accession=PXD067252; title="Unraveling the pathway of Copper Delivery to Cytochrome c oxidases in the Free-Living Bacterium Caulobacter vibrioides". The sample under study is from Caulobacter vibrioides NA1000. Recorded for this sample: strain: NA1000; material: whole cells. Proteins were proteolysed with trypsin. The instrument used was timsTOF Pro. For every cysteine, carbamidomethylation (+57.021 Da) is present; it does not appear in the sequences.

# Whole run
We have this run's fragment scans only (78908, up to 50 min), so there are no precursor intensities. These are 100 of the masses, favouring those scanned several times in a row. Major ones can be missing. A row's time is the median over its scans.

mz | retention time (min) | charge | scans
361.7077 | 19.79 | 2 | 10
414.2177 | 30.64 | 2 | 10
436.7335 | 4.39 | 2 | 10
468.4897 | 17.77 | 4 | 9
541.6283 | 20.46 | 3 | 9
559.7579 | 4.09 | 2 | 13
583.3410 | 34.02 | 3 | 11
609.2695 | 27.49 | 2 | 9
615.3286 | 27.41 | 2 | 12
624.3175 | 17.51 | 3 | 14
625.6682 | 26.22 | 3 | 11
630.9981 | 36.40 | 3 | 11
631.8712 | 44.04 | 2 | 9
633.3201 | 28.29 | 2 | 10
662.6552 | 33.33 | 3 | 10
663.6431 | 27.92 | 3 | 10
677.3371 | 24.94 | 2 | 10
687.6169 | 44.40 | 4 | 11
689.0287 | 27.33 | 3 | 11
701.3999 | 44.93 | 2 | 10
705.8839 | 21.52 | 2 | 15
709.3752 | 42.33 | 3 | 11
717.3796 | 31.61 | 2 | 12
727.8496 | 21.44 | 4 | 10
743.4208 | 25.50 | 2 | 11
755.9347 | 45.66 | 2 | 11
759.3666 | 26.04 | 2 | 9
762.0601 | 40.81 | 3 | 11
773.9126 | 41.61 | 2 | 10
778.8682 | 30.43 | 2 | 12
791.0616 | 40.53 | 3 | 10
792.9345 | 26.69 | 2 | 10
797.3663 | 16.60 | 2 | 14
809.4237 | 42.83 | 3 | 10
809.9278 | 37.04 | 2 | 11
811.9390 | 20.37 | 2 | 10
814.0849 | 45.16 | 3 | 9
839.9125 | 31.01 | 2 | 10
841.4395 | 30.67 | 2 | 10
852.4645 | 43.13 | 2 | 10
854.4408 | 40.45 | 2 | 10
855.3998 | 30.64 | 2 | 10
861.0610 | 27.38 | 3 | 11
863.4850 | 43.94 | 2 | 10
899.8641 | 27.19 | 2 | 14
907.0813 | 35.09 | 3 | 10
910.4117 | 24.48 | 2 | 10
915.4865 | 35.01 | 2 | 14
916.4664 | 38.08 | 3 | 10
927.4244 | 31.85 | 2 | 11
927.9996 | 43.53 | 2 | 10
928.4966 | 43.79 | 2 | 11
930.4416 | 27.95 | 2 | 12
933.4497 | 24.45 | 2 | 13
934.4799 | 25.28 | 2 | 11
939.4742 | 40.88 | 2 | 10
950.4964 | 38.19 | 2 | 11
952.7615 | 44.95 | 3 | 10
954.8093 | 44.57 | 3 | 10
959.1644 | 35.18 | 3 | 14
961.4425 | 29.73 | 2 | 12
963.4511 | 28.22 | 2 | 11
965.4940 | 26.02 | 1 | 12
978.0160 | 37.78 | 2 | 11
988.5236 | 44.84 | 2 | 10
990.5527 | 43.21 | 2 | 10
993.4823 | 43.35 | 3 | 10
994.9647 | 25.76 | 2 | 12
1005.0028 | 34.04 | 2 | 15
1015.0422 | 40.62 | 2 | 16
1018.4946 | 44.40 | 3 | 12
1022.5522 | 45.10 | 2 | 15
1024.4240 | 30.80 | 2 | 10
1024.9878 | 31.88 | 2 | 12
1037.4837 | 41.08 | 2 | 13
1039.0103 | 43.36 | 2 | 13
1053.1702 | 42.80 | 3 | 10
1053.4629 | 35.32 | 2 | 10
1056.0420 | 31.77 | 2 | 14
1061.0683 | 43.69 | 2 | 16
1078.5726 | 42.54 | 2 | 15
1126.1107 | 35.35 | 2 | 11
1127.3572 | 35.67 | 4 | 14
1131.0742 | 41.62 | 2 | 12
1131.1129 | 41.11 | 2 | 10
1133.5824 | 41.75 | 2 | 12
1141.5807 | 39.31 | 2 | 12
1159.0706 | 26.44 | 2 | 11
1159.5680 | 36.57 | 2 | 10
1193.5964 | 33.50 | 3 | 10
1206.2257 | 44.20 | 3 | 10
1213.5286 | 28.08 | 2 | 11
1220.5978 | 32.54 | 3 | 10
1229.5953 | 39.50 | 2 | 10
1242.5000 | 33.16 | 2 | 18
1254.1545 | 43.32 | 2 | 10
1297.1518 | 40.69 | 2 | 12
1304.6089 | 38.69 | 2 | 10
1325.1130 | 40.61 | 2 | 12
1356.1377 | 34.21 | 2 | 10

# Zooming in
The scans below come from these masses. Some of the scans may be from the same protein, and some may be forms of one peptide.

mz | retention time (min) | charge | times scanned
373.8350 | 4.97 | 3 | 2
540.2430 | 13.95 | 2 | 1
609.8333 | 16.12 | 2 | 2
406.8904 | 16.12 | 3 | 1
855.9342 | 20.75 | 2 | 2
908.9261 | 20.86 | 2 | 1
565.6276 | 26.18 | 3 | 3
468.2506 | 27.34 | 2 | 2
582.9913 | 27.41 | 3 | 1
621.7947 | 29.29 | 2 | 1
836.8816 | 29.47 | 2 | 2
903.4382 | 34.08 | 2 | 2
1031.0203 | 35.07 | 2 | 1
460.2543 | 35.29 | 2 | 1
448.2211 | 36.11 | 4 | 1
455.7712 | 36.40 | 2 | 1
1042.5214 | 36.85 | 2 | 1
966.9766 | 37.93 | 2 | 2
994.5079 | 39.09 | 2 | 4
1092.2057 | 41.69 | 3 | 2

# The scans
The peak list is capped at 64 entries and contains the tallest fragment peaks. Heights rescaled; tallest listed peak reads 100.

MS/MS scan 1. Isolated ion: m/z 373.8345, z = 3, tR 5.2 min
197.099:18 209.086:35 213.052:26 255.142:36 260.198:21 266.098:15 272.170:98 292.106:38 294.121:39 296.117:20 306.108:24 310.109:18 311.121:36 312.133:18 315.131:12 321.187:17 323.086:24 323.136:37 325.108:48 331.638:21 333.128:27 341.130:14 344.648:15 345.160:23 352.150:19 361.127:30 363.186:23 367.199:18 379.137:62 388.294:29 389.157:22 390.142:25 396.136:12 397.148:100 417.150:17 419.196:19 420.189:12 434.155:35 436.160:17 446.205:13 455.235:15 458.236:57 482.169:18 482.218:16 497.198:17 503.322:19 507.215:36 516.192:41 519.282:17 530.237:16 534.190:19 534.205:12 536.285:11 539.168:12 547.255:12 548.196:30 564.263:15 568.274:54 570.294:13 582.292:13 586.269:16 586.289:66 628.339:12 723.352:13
Marked peaks: no assignments
Hits: no confident match

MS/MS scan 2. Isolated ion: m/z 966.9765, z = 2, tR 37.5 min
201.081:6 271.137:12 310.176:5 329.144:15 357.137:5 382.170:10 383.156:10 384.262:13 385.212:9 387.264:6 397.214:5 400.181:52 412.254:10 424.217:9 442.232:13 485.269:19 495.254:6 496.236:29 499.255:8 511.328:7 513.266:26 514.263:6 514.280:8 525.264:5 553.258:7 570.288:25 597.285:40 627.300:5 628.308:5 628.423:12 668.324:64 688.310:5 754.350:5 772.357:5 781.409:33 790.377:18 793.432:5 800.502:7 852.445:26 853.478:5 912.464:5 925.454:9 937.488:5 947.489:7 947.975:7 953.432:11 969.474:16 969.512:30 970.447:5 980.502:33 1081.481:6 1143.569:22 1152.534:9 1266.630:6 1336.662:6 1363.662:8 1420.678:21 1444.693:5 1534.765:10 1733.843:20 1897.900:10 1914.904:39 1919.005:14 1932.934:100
Marked peaks: b3 271.137, y2 310.176, int. QAE 329.144, b4-H2O 382.170, b4-NH3 383.156, b4 400.181, int. QAEL 442.232, a5 485.269, b5-H2O 495.254, y4 496.236, b5 513.266, b6-NH3 553.258, b6 570.288, y5 597.285, b7 627.300, y6 668.324, b8-H2O 772.357, y7 781.409, b8 790.377, y8 852.445, b9 953.432, y9 980.502, b10 1081.481, y10 1143.569, b11 1152.534, b13 1336.662, y12 1363.662, y13 1420.678, y16 1733.843, precursor 1932.934
Hits:
- AQAELGGYYQALATGEYK: confident, 99%
Source protein: ABC transporter substrate-binding protein (CCNA_02716, A0A0H3CCW7)

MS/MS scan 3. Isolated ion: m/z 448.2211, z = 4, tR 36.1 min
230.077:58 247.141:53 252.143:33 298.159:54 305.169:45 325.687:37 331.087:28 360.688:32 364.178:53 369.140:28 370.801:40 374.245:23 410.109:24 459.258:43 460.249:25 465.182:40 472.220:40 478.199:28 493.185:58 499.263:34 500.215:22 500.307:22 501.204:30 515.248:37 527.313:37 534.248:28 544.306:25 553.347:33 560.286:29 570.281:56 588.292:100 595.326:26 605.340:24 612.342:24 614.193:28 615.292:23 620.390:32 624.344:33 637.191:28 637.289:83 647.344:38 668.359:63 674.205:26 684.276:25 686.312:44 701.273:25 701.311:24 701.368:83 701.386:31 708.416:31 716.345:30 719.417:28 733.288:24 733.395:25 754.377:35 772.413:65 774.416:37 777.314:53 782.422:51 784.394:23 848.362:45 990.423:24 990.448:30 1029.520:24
Marked peaks: b2 247.141, y13+++ 515.248, y4-H2O 570.281, y4 588.292, y5 701.368, y6 772.413, y9 1029.520
Hits:
- VFEHFTDAAALEFHR: fairly confident, 90%
Source protein: Antibiotic biosynthesis monooxygenase family protein (CCNA_00194, A0A0H3C5D2)

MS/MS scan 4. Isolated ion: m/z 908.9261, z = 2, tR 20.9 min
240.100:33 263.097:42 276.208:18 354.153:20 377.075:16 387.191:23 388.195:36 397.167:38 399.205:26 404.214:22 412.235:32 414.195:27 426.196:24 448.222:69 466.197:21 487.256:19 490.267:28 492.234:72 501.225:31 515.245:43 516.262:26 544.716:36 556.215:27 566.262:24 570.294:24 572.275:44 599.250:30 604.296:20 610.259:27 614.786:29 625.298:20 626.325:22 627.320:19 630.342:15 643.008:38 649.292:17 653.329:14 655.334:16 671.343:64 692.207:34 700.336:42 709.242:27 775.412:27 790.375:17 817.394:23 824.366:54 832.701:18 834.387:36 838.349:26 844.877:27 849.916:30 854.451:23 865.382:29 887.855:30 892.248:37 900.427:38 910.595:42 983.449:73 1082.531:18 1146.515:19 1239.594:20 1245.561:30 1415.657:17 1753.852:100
Marked peaks: b4 387.191, int. QGVY 448.222, a5 487.256, y8++ 492.234, b5 515.245, b6 572.275, y10-NH3++ 614.786, b7-H2O 653.329, b7 671.343, y5 700.336, b8 834.387, precursor-NH3++ 900.427, y8 983.449, y9 1146.515, y10 1245.561
Hits:
- VASEQGVYPADM[Oxidation]DYKK: fairly confident, 90%
Source protein: ABC transporter substrate-binding protein (CCNA_02716, A0A0H3CCW7)

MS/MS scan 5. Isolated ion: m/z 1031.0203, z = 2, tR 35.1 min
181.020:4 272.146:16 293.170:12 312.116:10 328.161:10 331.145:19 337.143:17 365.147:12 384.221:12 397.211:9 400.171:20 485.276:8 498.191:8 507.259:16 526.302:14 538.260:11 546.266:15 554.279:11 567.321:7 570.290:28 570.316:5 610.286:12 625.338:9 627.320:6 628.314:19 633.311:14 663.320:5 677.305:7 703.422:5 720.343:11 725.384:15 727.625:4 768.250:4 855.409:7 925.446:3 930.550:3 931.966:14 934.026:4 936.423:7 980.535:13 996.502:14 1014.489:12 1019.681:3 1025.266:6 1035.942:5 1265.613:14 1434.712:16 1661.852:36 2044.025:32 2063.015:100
Compared with scan 2, this peptide measures about 128.09 Da heavier. The peaks in common include that scan's b6. Moved by the same mass: that scan's y5 to 725.384 (y6 here), y8 to 980.535 (y9 here).
Marked peaks: int. QALA 384.221, y4 567.321, b6 570.290, b7-NH3 610.286, b7 627.320, y6 725.384, b9-NH3 936.423, y9 980.535, b12 1265.613, y12 1434.712, y15 1661.852
Hits:
- AQAELGGYYQALATGEYKK: fairly confident, 90%
Source protein: ABC transporter substrate-binding protein (CCNA_02716, A0A0H3CCW7)

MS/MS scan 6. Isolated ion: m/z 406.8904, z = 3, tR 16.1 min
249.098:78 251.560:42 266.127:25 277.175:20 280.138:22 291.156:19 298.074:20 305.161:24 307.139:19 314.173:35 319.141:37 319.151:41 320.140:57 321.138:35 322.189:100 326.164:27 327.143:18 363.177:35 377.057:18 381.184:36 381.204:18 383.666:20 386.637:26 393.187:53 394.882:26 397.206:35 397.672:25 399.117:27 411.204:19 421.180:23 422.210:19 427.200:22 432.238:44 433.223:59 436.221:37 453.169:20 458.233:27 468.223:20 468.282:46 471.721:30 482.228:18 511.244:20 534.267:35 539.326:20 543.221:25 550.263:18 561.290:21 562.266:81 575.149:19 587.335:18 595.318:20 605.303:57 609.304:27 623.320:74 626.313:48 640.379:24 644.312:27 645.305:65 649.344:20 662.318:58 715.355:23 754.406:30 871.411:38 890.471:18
Marked peaks: b2-NH3 249.098, b2 266.127, int. AHA 280.138, int. ALE 314.173, b3-H2O 319.151, b3-NH3 320.140, int. HAL 322.189, b4-H2O 432.238, b4-NH3 433.223, b9-NH3++ 471.721, y5 539.326, b5-NH3 562.266, y6 640.379, b6-H2O 662.318, b8-NH3 871.411
Hits:
- QHALETAHALK: fairly confident, 90%
Source protein: 2-dehydro-3-deoxyphosphooctonate aldolase (kdsA, B8H5A9)

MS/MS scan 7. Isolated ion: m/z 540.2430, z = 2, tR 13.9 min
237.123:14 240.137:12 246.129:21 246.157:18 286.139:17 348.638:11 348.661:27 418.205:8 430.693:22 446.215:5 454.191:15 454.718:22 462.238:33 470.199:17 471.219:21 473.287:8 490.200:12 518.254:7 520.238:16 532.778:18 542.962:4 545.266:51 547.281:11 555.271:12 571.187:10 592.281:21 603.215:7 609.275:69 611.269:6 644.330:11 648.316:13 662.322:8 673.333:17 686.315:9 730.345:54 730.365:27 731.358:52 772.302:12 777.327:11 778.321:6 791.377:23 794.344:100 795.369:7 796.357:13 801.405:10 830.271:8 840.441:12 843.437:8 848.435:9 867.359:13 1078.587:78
Marked peaks: y2 246.157, b3 286.139, b5-NH3 454.191, y4 462.238, b5 471.219, y5-CH4SO 545.266, y5 609.275, y7-CH4SO 730.345, y7-NH3 777.327, y7 794.344, y8-CH4SO 843.437
Hits:
- GDIGQM[Oxidation]TDAR: fairly confident, 90%
Source protein: ABC transporter substrate-binding protein (CCNA_02716, A0A0H3CCW7)

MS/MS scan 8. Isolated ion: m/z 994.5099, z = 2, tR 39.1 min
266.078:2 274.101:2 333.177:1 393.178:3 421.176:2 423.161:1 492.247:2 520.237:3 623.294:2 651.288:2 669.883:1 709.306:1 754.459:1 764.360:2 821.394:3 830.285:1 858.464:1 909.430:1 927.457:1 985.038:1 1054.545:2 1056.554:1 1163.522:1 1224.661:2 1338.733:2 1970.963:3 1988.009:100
Marked peaks: b3 274.101, y3 333.177, a4 393.178, b4 421.176, a5 492.247, b5 520.237, b6 651.288, b7 764.360, b8 821.394, y9 1054.545, y11 1224.661, precursor 1988.009
Hits:
- SGEFVMIGLPPREELGEK: fairly confident, 90%
Source protein: ferredoxin--NADP(+) reductase (CCNA_03314, A0A0H3CCT2)

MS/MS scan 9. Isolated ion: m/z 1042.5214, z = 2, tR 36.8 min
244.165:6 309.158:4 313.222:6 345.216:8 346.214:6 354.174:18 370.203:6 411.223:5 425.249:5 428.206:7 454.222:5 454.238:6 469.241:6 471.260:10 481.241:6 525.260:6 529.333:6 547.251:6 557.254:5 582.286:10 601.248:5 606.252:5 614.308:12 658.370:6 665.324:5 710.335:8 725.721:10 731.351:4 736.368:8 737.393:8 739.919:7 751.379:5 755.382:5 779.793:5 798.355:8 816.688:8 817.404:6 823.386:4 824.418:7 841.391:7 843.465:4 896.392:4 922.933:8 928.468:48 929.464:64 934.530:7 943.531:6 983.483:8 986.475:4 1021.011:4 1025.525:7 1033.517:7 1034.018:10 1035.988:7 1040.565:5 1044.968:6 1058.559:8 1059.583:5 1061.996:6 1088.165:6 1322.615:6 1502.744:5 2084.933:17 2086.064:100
Marked peaks: y2 244.165, y3 345.216, int. PGAQ 354.174, b5 454.222, y5 529.333, b6 582.286, y6 658.370, b7-H2O 665.324, b8-H2O 736.368, b9-H2O 823.386, b9 841.391, y18++ 928.468, precursor-H2O++ 1033.517, precursor-NH3++ 1034.018, y14 1502.744
Hits:
- LDPGAQTASWN[Deamidated]GQVEALTPK: leaning, 70%
- LDPGAQTASWNGQ[Deamidated]VEALTPK: doubtful, 10%
Too few site-determining ions to place the modification firmly.
Source protein: Two-component response regulator (CCNA_03434, A0A0H3CD95), if the peptide is right

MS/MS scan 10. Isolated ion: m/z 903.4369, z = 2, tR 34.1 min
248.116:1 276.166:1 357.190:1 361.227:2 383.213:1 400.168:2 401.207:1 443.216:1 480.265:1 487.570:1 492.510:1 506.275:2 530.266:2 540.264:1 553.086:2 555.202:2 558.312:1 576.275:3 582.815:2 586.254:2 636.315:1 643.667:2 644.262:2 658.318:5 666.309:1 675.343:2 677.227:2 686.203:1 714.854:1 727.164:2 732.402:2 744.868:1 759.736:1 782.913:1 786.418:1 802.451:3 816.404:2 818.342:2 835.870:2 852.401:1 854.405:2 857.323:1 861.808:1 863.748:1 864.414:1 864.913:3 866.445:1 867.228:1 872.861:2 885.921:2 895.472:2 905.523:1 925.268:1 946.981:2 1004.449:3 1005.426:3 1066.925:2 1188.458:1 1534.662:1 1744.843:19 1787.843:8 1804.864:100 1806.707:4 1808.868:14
Marked peaks: b2 276.166, y3 401.207, y4 530.266, b5 576.275, y5 658.318, b7 802.451, y6 818.342
Hits:
- FKNADLIWCQEEPR: fairly confident, 90%
Source protein: 2-oxoglutarate dehydrogenase E1 component (sucA, A0A0H3C4B5)

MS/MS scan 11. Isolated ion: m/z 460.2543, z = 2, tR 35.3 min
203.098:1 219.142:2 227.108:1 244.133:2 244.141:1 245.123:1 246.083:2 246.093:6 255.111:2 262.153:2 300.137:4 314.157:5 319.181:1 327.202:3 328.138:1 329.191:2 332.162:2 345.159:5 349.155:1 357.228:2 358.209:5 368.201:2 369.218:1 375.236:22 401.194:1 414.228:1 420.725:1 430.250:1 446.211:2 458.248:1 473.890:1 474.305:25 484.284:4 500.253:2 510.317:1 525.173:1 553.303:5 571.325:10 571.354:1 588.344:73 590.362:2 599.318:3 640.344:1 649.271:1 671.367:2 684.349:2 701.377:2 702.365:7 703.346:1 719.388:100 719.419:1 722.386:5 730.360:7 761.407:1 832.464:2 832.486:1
Marked peaks: y2-H2O 244.141, y2-NH3 245.123, int. MN 246.093, y2 262.153, b3-H2O 314.157, int. NVL 327.202, b3 332.162, int. MNV 345.159, y3-H2O 357.228, y3-NH3 358.209, y3 375.236, b4 446.211, y4 474.305, y5-NH3 571.325, y5 588.344, b6-H2O 640.344, y6-H2O 701.377, y6-NH3 702.365, y6 719.388, y7 832.464
Hits:
- SLMNVLSR: confident, 99%
Source protein: 2-oxoglutarate dehydrogenase E1 component (sucA, A0A0H3C4B5)

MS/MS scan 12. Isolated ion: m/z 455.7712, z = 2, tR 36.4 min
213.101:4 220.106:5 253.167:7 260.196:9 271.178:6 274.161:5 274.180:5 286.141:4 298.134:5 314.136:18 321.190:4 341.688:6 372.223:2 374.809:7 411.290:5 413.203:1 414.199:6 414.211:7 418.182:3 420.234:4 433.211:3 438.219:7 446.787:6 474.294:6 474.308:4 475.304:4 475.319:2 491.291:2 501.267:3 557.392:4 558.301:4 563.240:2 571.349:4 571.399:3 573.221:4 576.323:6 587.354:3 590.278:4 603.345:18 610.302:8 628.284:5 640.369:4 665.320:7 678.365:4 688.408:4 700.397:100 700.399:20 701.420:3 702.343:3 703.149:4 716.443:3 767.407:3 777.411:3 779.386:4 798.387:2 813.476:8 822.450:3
Marked peaks: y5 603.345, y6 700.399
Hits:
- LPPIDLSR: fairly confident, 90%
Source protein: DUF4175 domain-containing protein (CC_2829, Q9A4K2)

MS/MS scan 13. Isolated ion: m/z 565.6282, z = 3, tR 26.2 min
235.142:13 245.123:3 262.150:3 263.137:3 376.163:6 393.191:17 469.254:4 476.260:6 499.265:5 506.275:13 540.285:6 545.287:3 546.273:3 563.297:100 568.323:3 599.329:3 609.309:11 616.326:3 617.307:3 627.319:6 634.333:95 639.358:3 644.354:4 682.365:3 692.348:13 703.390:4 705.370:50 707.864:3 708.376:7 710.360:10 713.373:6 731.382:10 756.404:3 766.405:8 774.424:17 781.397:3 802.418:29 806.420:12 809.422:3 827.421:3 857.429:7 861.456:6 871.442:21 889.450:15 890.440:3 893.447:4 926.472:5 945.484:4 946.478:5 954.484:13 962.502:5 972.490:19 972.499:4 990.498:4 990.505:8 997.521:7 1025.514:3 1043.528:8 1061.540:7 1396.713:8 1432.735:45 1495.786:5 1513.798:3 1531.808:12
Marked peaks: a2 235.142, y2-NH3 245.123, y2 262.150, b2 263.137, y3-NH3 376.163, y3 393.191, b4 476.260, y4 506.275, y5-H2O 545.287, y5-NH3 546.273, y5 563.297, y6-H2O 616.326, y6-NH3 617.307, b6-NH3 627.319, y6 634.333, b6 644.354, a7 703.390, y7 705.370, y15-H2O++ 707.864, b7-H2O 713.373, b7 731.382, y16++ 766.405, a8 774.424, b8 802.418, y8 806.420, a9 861.456, b9-H2O 871.442, b9 889.450, y9 893.447, y10-H2O 946.478, a10 962.502, b10-H2O 972.490, b10 990.498, b11-H2O 1043.528, b11 1061.540, y15 1432.735, y16-H2O 1513.798, y16 1531.808
Hits:
- YVGRPASASTAAGLMSR: confident, 99%
Source protein: 2-oxoglutarate dehydrogenase E1 component (sucA, A0A0H3C4B5)

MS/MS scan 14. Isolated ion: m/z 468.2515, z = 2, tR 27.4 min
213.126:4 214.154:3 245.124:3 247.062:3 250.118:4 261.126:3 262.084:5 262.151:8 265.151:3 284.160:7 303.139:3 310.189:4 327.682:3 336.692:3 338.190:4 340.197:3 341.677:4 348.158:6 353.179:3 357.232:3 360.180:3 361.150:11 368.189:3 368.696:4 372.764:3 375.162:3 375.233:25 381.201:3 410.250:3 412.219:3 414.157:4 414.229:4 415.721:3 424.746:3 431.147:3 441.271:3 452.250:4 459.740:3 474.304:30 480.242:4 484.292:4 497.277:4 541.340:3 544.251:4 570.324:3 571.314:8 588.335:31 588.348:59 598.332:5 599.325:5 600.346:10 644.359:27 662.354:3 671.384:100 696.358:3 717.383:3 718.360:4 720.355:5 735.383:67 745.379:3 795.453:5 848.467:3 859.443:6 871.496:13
Against scan 11, the neutral mass is about 15.99 Da heavier. The peaks in common include scan 11's y2, y3, y4 and y5. Shifted by that mass: that scan's b3 to 348.158, y6 to 735.383, y7 to 848.467.
Marked peaks: y2-NH3 245.124, y2 262.151, b3-CH4SO 284.160, b3 348.158, y3 375.233, precursor-NH3++ 459.740, y4 474.304, y5-NH3 571.314, y5 588.348, y6-CH4SO 671.384, y6-NH3 718.360, y6 735.383, y7 848.467
Hits:
- SLM[Oxidation]NVLSR: confident, 99%
Source protein: 2-oxoglutarate dehydrogenase E1 component (sucA, A0A0H3C4B5)

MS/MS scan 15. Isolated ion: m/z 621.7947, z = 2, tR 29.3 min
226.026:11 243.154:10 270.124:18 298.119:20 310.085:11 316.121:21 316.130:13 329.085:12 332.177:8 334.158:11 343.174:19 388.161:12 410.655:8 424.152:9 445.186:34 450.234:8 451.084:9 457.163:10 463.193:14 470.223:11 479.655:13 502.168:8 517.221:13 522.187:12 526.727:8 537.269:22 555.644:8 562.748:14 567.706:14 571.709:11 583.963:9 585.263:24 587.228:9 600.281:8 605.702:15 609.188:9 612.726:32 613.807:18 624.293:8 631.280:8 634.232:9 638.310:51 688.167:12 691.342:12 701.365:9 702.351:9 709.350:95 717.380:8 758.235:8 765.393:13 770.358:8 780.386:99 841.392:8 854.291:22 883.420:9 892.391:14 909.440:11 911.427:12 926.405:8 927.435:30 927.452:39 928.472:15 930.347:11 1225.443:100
Marked peaks: b2-H2O 298.119, b2 316.130, b3-H2O 445.186, y4 450.234, b3 463.193, y5 537.269, y6 638.310, y7-H2O 691.342, y7 709.350, y8 780.386, y9-H2O 909.440, y9 927.452
Hits:
- EWFAATSSSTR: confident, 99%
Source protein: Secreted protease sapA (sapA, A0A0H3C6K3)

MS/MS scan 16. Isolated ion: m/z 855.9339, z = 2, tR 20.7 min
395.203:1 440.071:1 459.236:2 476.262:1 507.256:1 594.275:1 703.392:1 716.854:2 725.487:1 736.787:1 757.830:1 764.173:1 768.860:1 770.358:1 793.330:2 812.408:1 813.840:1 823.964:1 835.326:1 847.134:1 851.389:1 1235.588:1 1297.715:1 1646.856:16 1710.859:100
Marked peaks: b4-NH3 459.236, b4 476.262, b15-NH3++ 716.854, y13 1235.588, precursor 1710.859
Hits:
- YVGRPASASTAAGLM[Oxidation]SR: tentative, 60%
Source protein: 2-oxoglutarate dehydrogenase E1 component (sucA, A0A0H3C4B5), if the peptide is right

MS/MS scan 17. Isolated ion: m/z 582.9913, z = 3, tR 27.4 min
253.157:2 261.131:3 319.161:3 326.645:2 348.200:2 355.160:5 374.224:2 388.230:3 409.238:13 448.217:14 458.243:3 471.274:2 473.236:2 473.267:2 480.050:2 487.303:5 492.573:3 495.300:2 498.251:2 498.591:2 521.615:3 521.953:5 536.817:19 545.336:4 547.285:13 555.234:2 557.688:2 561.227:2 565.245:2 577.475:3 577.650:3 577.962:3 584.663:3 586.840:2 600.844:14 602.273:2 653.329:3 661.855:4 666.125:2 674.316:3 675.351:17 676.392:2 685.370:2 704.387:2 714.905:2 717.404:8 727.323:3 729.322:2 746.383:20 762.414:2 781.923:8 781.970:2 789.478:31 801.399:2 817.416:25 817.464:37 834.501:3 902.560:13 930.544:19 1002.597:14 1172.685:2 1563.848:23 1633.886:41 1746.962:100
Marked peaks: b7++ 409.238, y4 448.217, y14+++ 521.615, y14+++ isotope 521.953, b10++ 536.817, y5 547.285, b11++ 600.844, y6 675.351, b13++ 714.905, y13++ 717.404, y7 746.383, y14++ 781.923, a7 789.478, y8 817.416, b7 817.464, a8 902.560, b8 930.544, y15 1633.886, precursor 1746.962
Hits:
- LAELRPHLAAQVEGSR: confident, 99%
Source protein: Antibiotic biosynthesis monooxygenase family protein (CCNA_00194, A0A0H3C5D2)

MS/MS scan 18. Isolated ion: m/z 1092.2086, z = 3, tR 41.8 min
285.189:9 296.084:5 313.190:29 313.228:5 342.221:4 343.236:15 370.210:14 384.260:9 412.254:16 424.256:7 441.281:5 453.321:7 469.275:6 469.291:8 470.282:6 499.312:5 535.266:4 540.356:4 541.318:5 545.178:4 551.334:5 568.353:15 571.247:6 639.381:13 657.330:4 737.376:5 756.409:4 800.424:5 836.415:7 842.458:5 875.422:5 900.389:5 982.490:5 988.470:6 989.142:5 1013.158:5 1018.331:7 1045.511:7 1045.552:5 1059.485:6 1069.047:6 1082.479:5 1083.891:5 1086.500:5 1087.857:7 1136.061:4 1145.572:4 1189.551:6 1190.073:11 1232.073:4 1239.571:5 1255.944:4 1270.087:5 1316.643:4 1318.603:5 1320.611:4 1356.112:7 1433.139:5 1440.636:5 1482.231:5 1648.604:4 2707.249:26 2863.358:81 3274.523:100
Marked peaks: b4 313.190, y3 343.236, a5 384.260, b5 412.254, a6 441.281, b6 469.275, b7 568.353, b8 639.381, y17++ 875.422, b11 1045.552, b21-NH3++ 1059.485, y24++ 1318.603, y25 2707.249, y27 2863.358
Hits:
- AAVAVGVACVFIETHPDPDNAPSDGPNMVPVK: fairly confident, 90%
Source protein: 2-dehydro-3-deoxyphosphooctonate aldolase (kdsA, B8H5A9)

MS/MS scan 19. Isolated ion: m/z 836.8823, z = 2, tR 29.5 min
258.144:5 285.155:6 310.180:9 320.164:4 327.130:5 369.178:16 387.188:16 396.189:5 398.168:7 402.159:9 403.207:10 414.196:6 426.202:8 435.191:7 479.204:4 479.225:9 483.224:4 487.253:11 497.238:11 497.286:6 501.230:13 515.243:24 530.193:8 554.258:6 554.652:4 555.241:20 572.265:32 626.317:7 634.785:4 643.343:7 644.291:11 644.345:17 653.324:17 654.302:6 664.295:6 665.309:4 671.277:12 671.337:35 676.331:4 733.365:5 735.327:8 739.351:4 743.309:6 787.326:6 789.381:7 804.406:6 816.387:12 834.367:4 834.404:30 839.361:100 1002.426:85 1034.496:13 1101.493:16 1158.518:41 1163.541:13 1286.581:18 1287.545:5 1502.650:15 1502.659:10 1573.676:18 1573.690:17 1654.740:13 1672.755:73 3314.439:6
Relative to scan 4, the neutral mass is about 144.09 Da lighter. Shared peaks include that scan's b4, b5, b6, b7 and b8. Shifted by that mass: that scan's y8 to 839.361 (y7 here), y9 to 1002.426 (y8 here), y10 to 1101.493 (y9 here).
Marked peaks: b3 258.144, int. QGV 285.155, y2 310.180, int. GVY 320.164, b4-H2O 369.178, b4 387.188, int. EQGV 414.196, a5 487.253, b5-H2O 497.238, b5 515.243, int. PADMD 530.193, b6-H2O 554.258, b6-NH3 555.241, b6 572.265, y11-H2O++ 634.785, a7 643.343, b7-H2O 653.324, b7-NH3 654.302, y5 671.277, b7 671.337, y13-NH3++ 743.309, b8-H2O 816.387, b8 834.404, y7 839.361, y8 1002.426, y9 1101.493, y10 1158.518, y11 1286.581, y13 1502.650, y14 1573.690, precursor 1672.755
Hits:
- VASEQGVYPADMDYK: confident, 99%
Source protein: ABC transporter substrate-binding protein (CCNA_02716, A0A0H3CCW7)

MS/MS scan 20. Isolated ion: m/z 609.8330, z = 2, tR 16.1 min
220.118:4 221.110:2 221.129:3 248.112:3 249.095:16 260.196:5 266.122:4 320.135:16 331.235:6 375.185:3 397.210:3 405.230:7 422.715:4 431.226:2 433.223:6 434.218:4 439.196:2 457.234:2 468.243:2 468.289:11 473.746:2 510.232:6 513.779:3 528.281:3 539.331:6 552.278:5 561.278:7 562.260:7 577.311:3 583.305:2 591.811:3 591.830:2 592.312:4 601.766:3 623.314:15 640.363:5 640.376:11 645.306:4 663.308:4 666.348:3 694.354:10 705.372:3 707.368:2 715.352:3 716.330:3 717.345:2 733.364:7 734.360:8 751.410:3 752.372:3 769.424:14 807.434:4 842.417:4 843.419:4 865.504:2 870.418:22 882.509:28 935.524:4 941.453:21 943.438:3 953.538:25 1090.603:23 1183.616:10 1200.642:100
The same neutral mass as scan 6, in a different charge state and at about the same time. Recurring here: that scan's b2, y5 and y6.
Marked peaks: b2-H2O 248.112, b2-NH3 249.095, y2 260.196, b2 266.122, b3-NH3 320.135, y3 331.235, b4-NH3 433.223, int. ETAH 439.196, y4 468.289, y5 539.331, b5-H2O 561.278, b5-NH3 562.260, y6 640.376, b6-NH3 663.308, b7-H2O 733.364, b7-NH3 734.360, y7-H2O 751.410, y7 769.424, b8-H2O 870.418, y8 882.509, y9-H2O 935.524, b9-H2O 941.453, y9 953.538, y10 1090.603
Hits:
- QHALETAHALK: confident, 99%
Source protein: 2-dehydro-3-deoxyphosphooctonate aldolase (kdsA, B8H5A9)

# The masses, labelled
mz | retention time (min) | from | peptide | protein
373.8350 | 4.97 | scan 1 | unknown | -
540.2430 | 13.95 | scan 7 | GDIGQM[Oxidation]TDAR | ABC transporter substrate-binding protein (A0A0H3CCW7)
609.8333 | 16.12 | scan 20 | QHALETAHALK | kdsA
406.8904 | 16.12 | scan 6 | QHALETAHALK | kdsA
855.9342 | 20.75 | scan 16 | YVGRPASASTAAGLM[Oxidation]SR (uncertain) | sucA, if the peptide is right
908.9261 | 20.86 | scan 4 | VASEQGVYPADM[Oxidation]DYKK | ABC transporter substrate-binding protein (A0A0H3CCW7)
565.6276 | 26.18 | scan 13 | YVGRPASASTAAGLMSR | sucA
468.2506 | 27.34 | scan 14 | SLM[Oxidation]NVLSR | sucA
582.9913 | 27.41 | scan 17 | LAELRPHLAAQVEGSR | Antibiotic biosynthesis monooxygenase family protein (A0A0H3C5D2)
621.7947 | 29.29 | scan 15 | EWFAATSSSTR | sapA
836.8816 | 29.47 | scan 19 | VASEQGVYPADMDYK | ABC transporter substrate-binding protein (A0A0H3CCW7)
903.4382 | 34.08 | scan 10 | FKNADLIWCQEEPR | sucA
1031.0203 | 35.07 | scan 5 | AQAELGGYYQALATGEYKK | ABC transporter substrate-binding protein (A0A0H3CCW7)
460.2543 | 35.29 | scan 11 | SLMNVLSR | sucA
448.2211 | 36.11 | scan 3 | VFEHFTDAAALEFHR | Antibiotic biosynthesis monooxygenase family protein (A0A0H3C5D2)
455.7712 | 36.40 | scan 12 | LPPIDLSR | DUF4175 domain-containing protein (Q9A4K2)
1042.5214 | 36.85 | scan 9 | LDPGAQTASWN[Deamidated]GQVEALTPK (uncertain) | Two-component response regulator (A0A0H3CD95), if the peptide is right
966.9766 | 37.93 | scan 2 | AQAELGGYYQALATGEYK | ABC transporter substrate-binding protein (A0A0H3CCW7)
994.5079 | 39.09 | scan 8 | SGEFVMIGLPPREELGEK | ferredoxin--NADP(+) reductase (A0A0H3CCT2)
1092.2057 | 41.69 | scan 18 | AAVAVGVACVFIETHPDPDNAPSDGPNMVPVK | kdsA

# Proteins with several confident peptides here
- Scans 2, 4, 5, 7 and 19: 5 peptides of ABC transporter substrate-binding protein (CCNA_02716, A0A0H3CCW7). These scans cover residues 44-62, 292-301 and 308-323 of its 334 residues.
- Scans 3 and 17: 2 peptides of Antibiotic biosynthesis monooxygenase family protein (CCNA_00194, A0A0H3C5D2). These scans cover residues 16-31 and 53-67 of its 100 residues.
- Scans 6, 18 and 20: 2 peptides of 2-dehydro-3-deoxyphosphooctonate aldolase (kdsA, B8H5A9). These scans cover residues 44-54 and 237-268 of its 287 residues.
- Scans 10, 11, 13 and 14: 3 peptides of 2-oxoglutarate dehydrogenase E1 component (sucA, A0A0H3C4B5). These scans cover residues 908-929 and 957-973 of its 987 residues. Scan 16 may belong here too.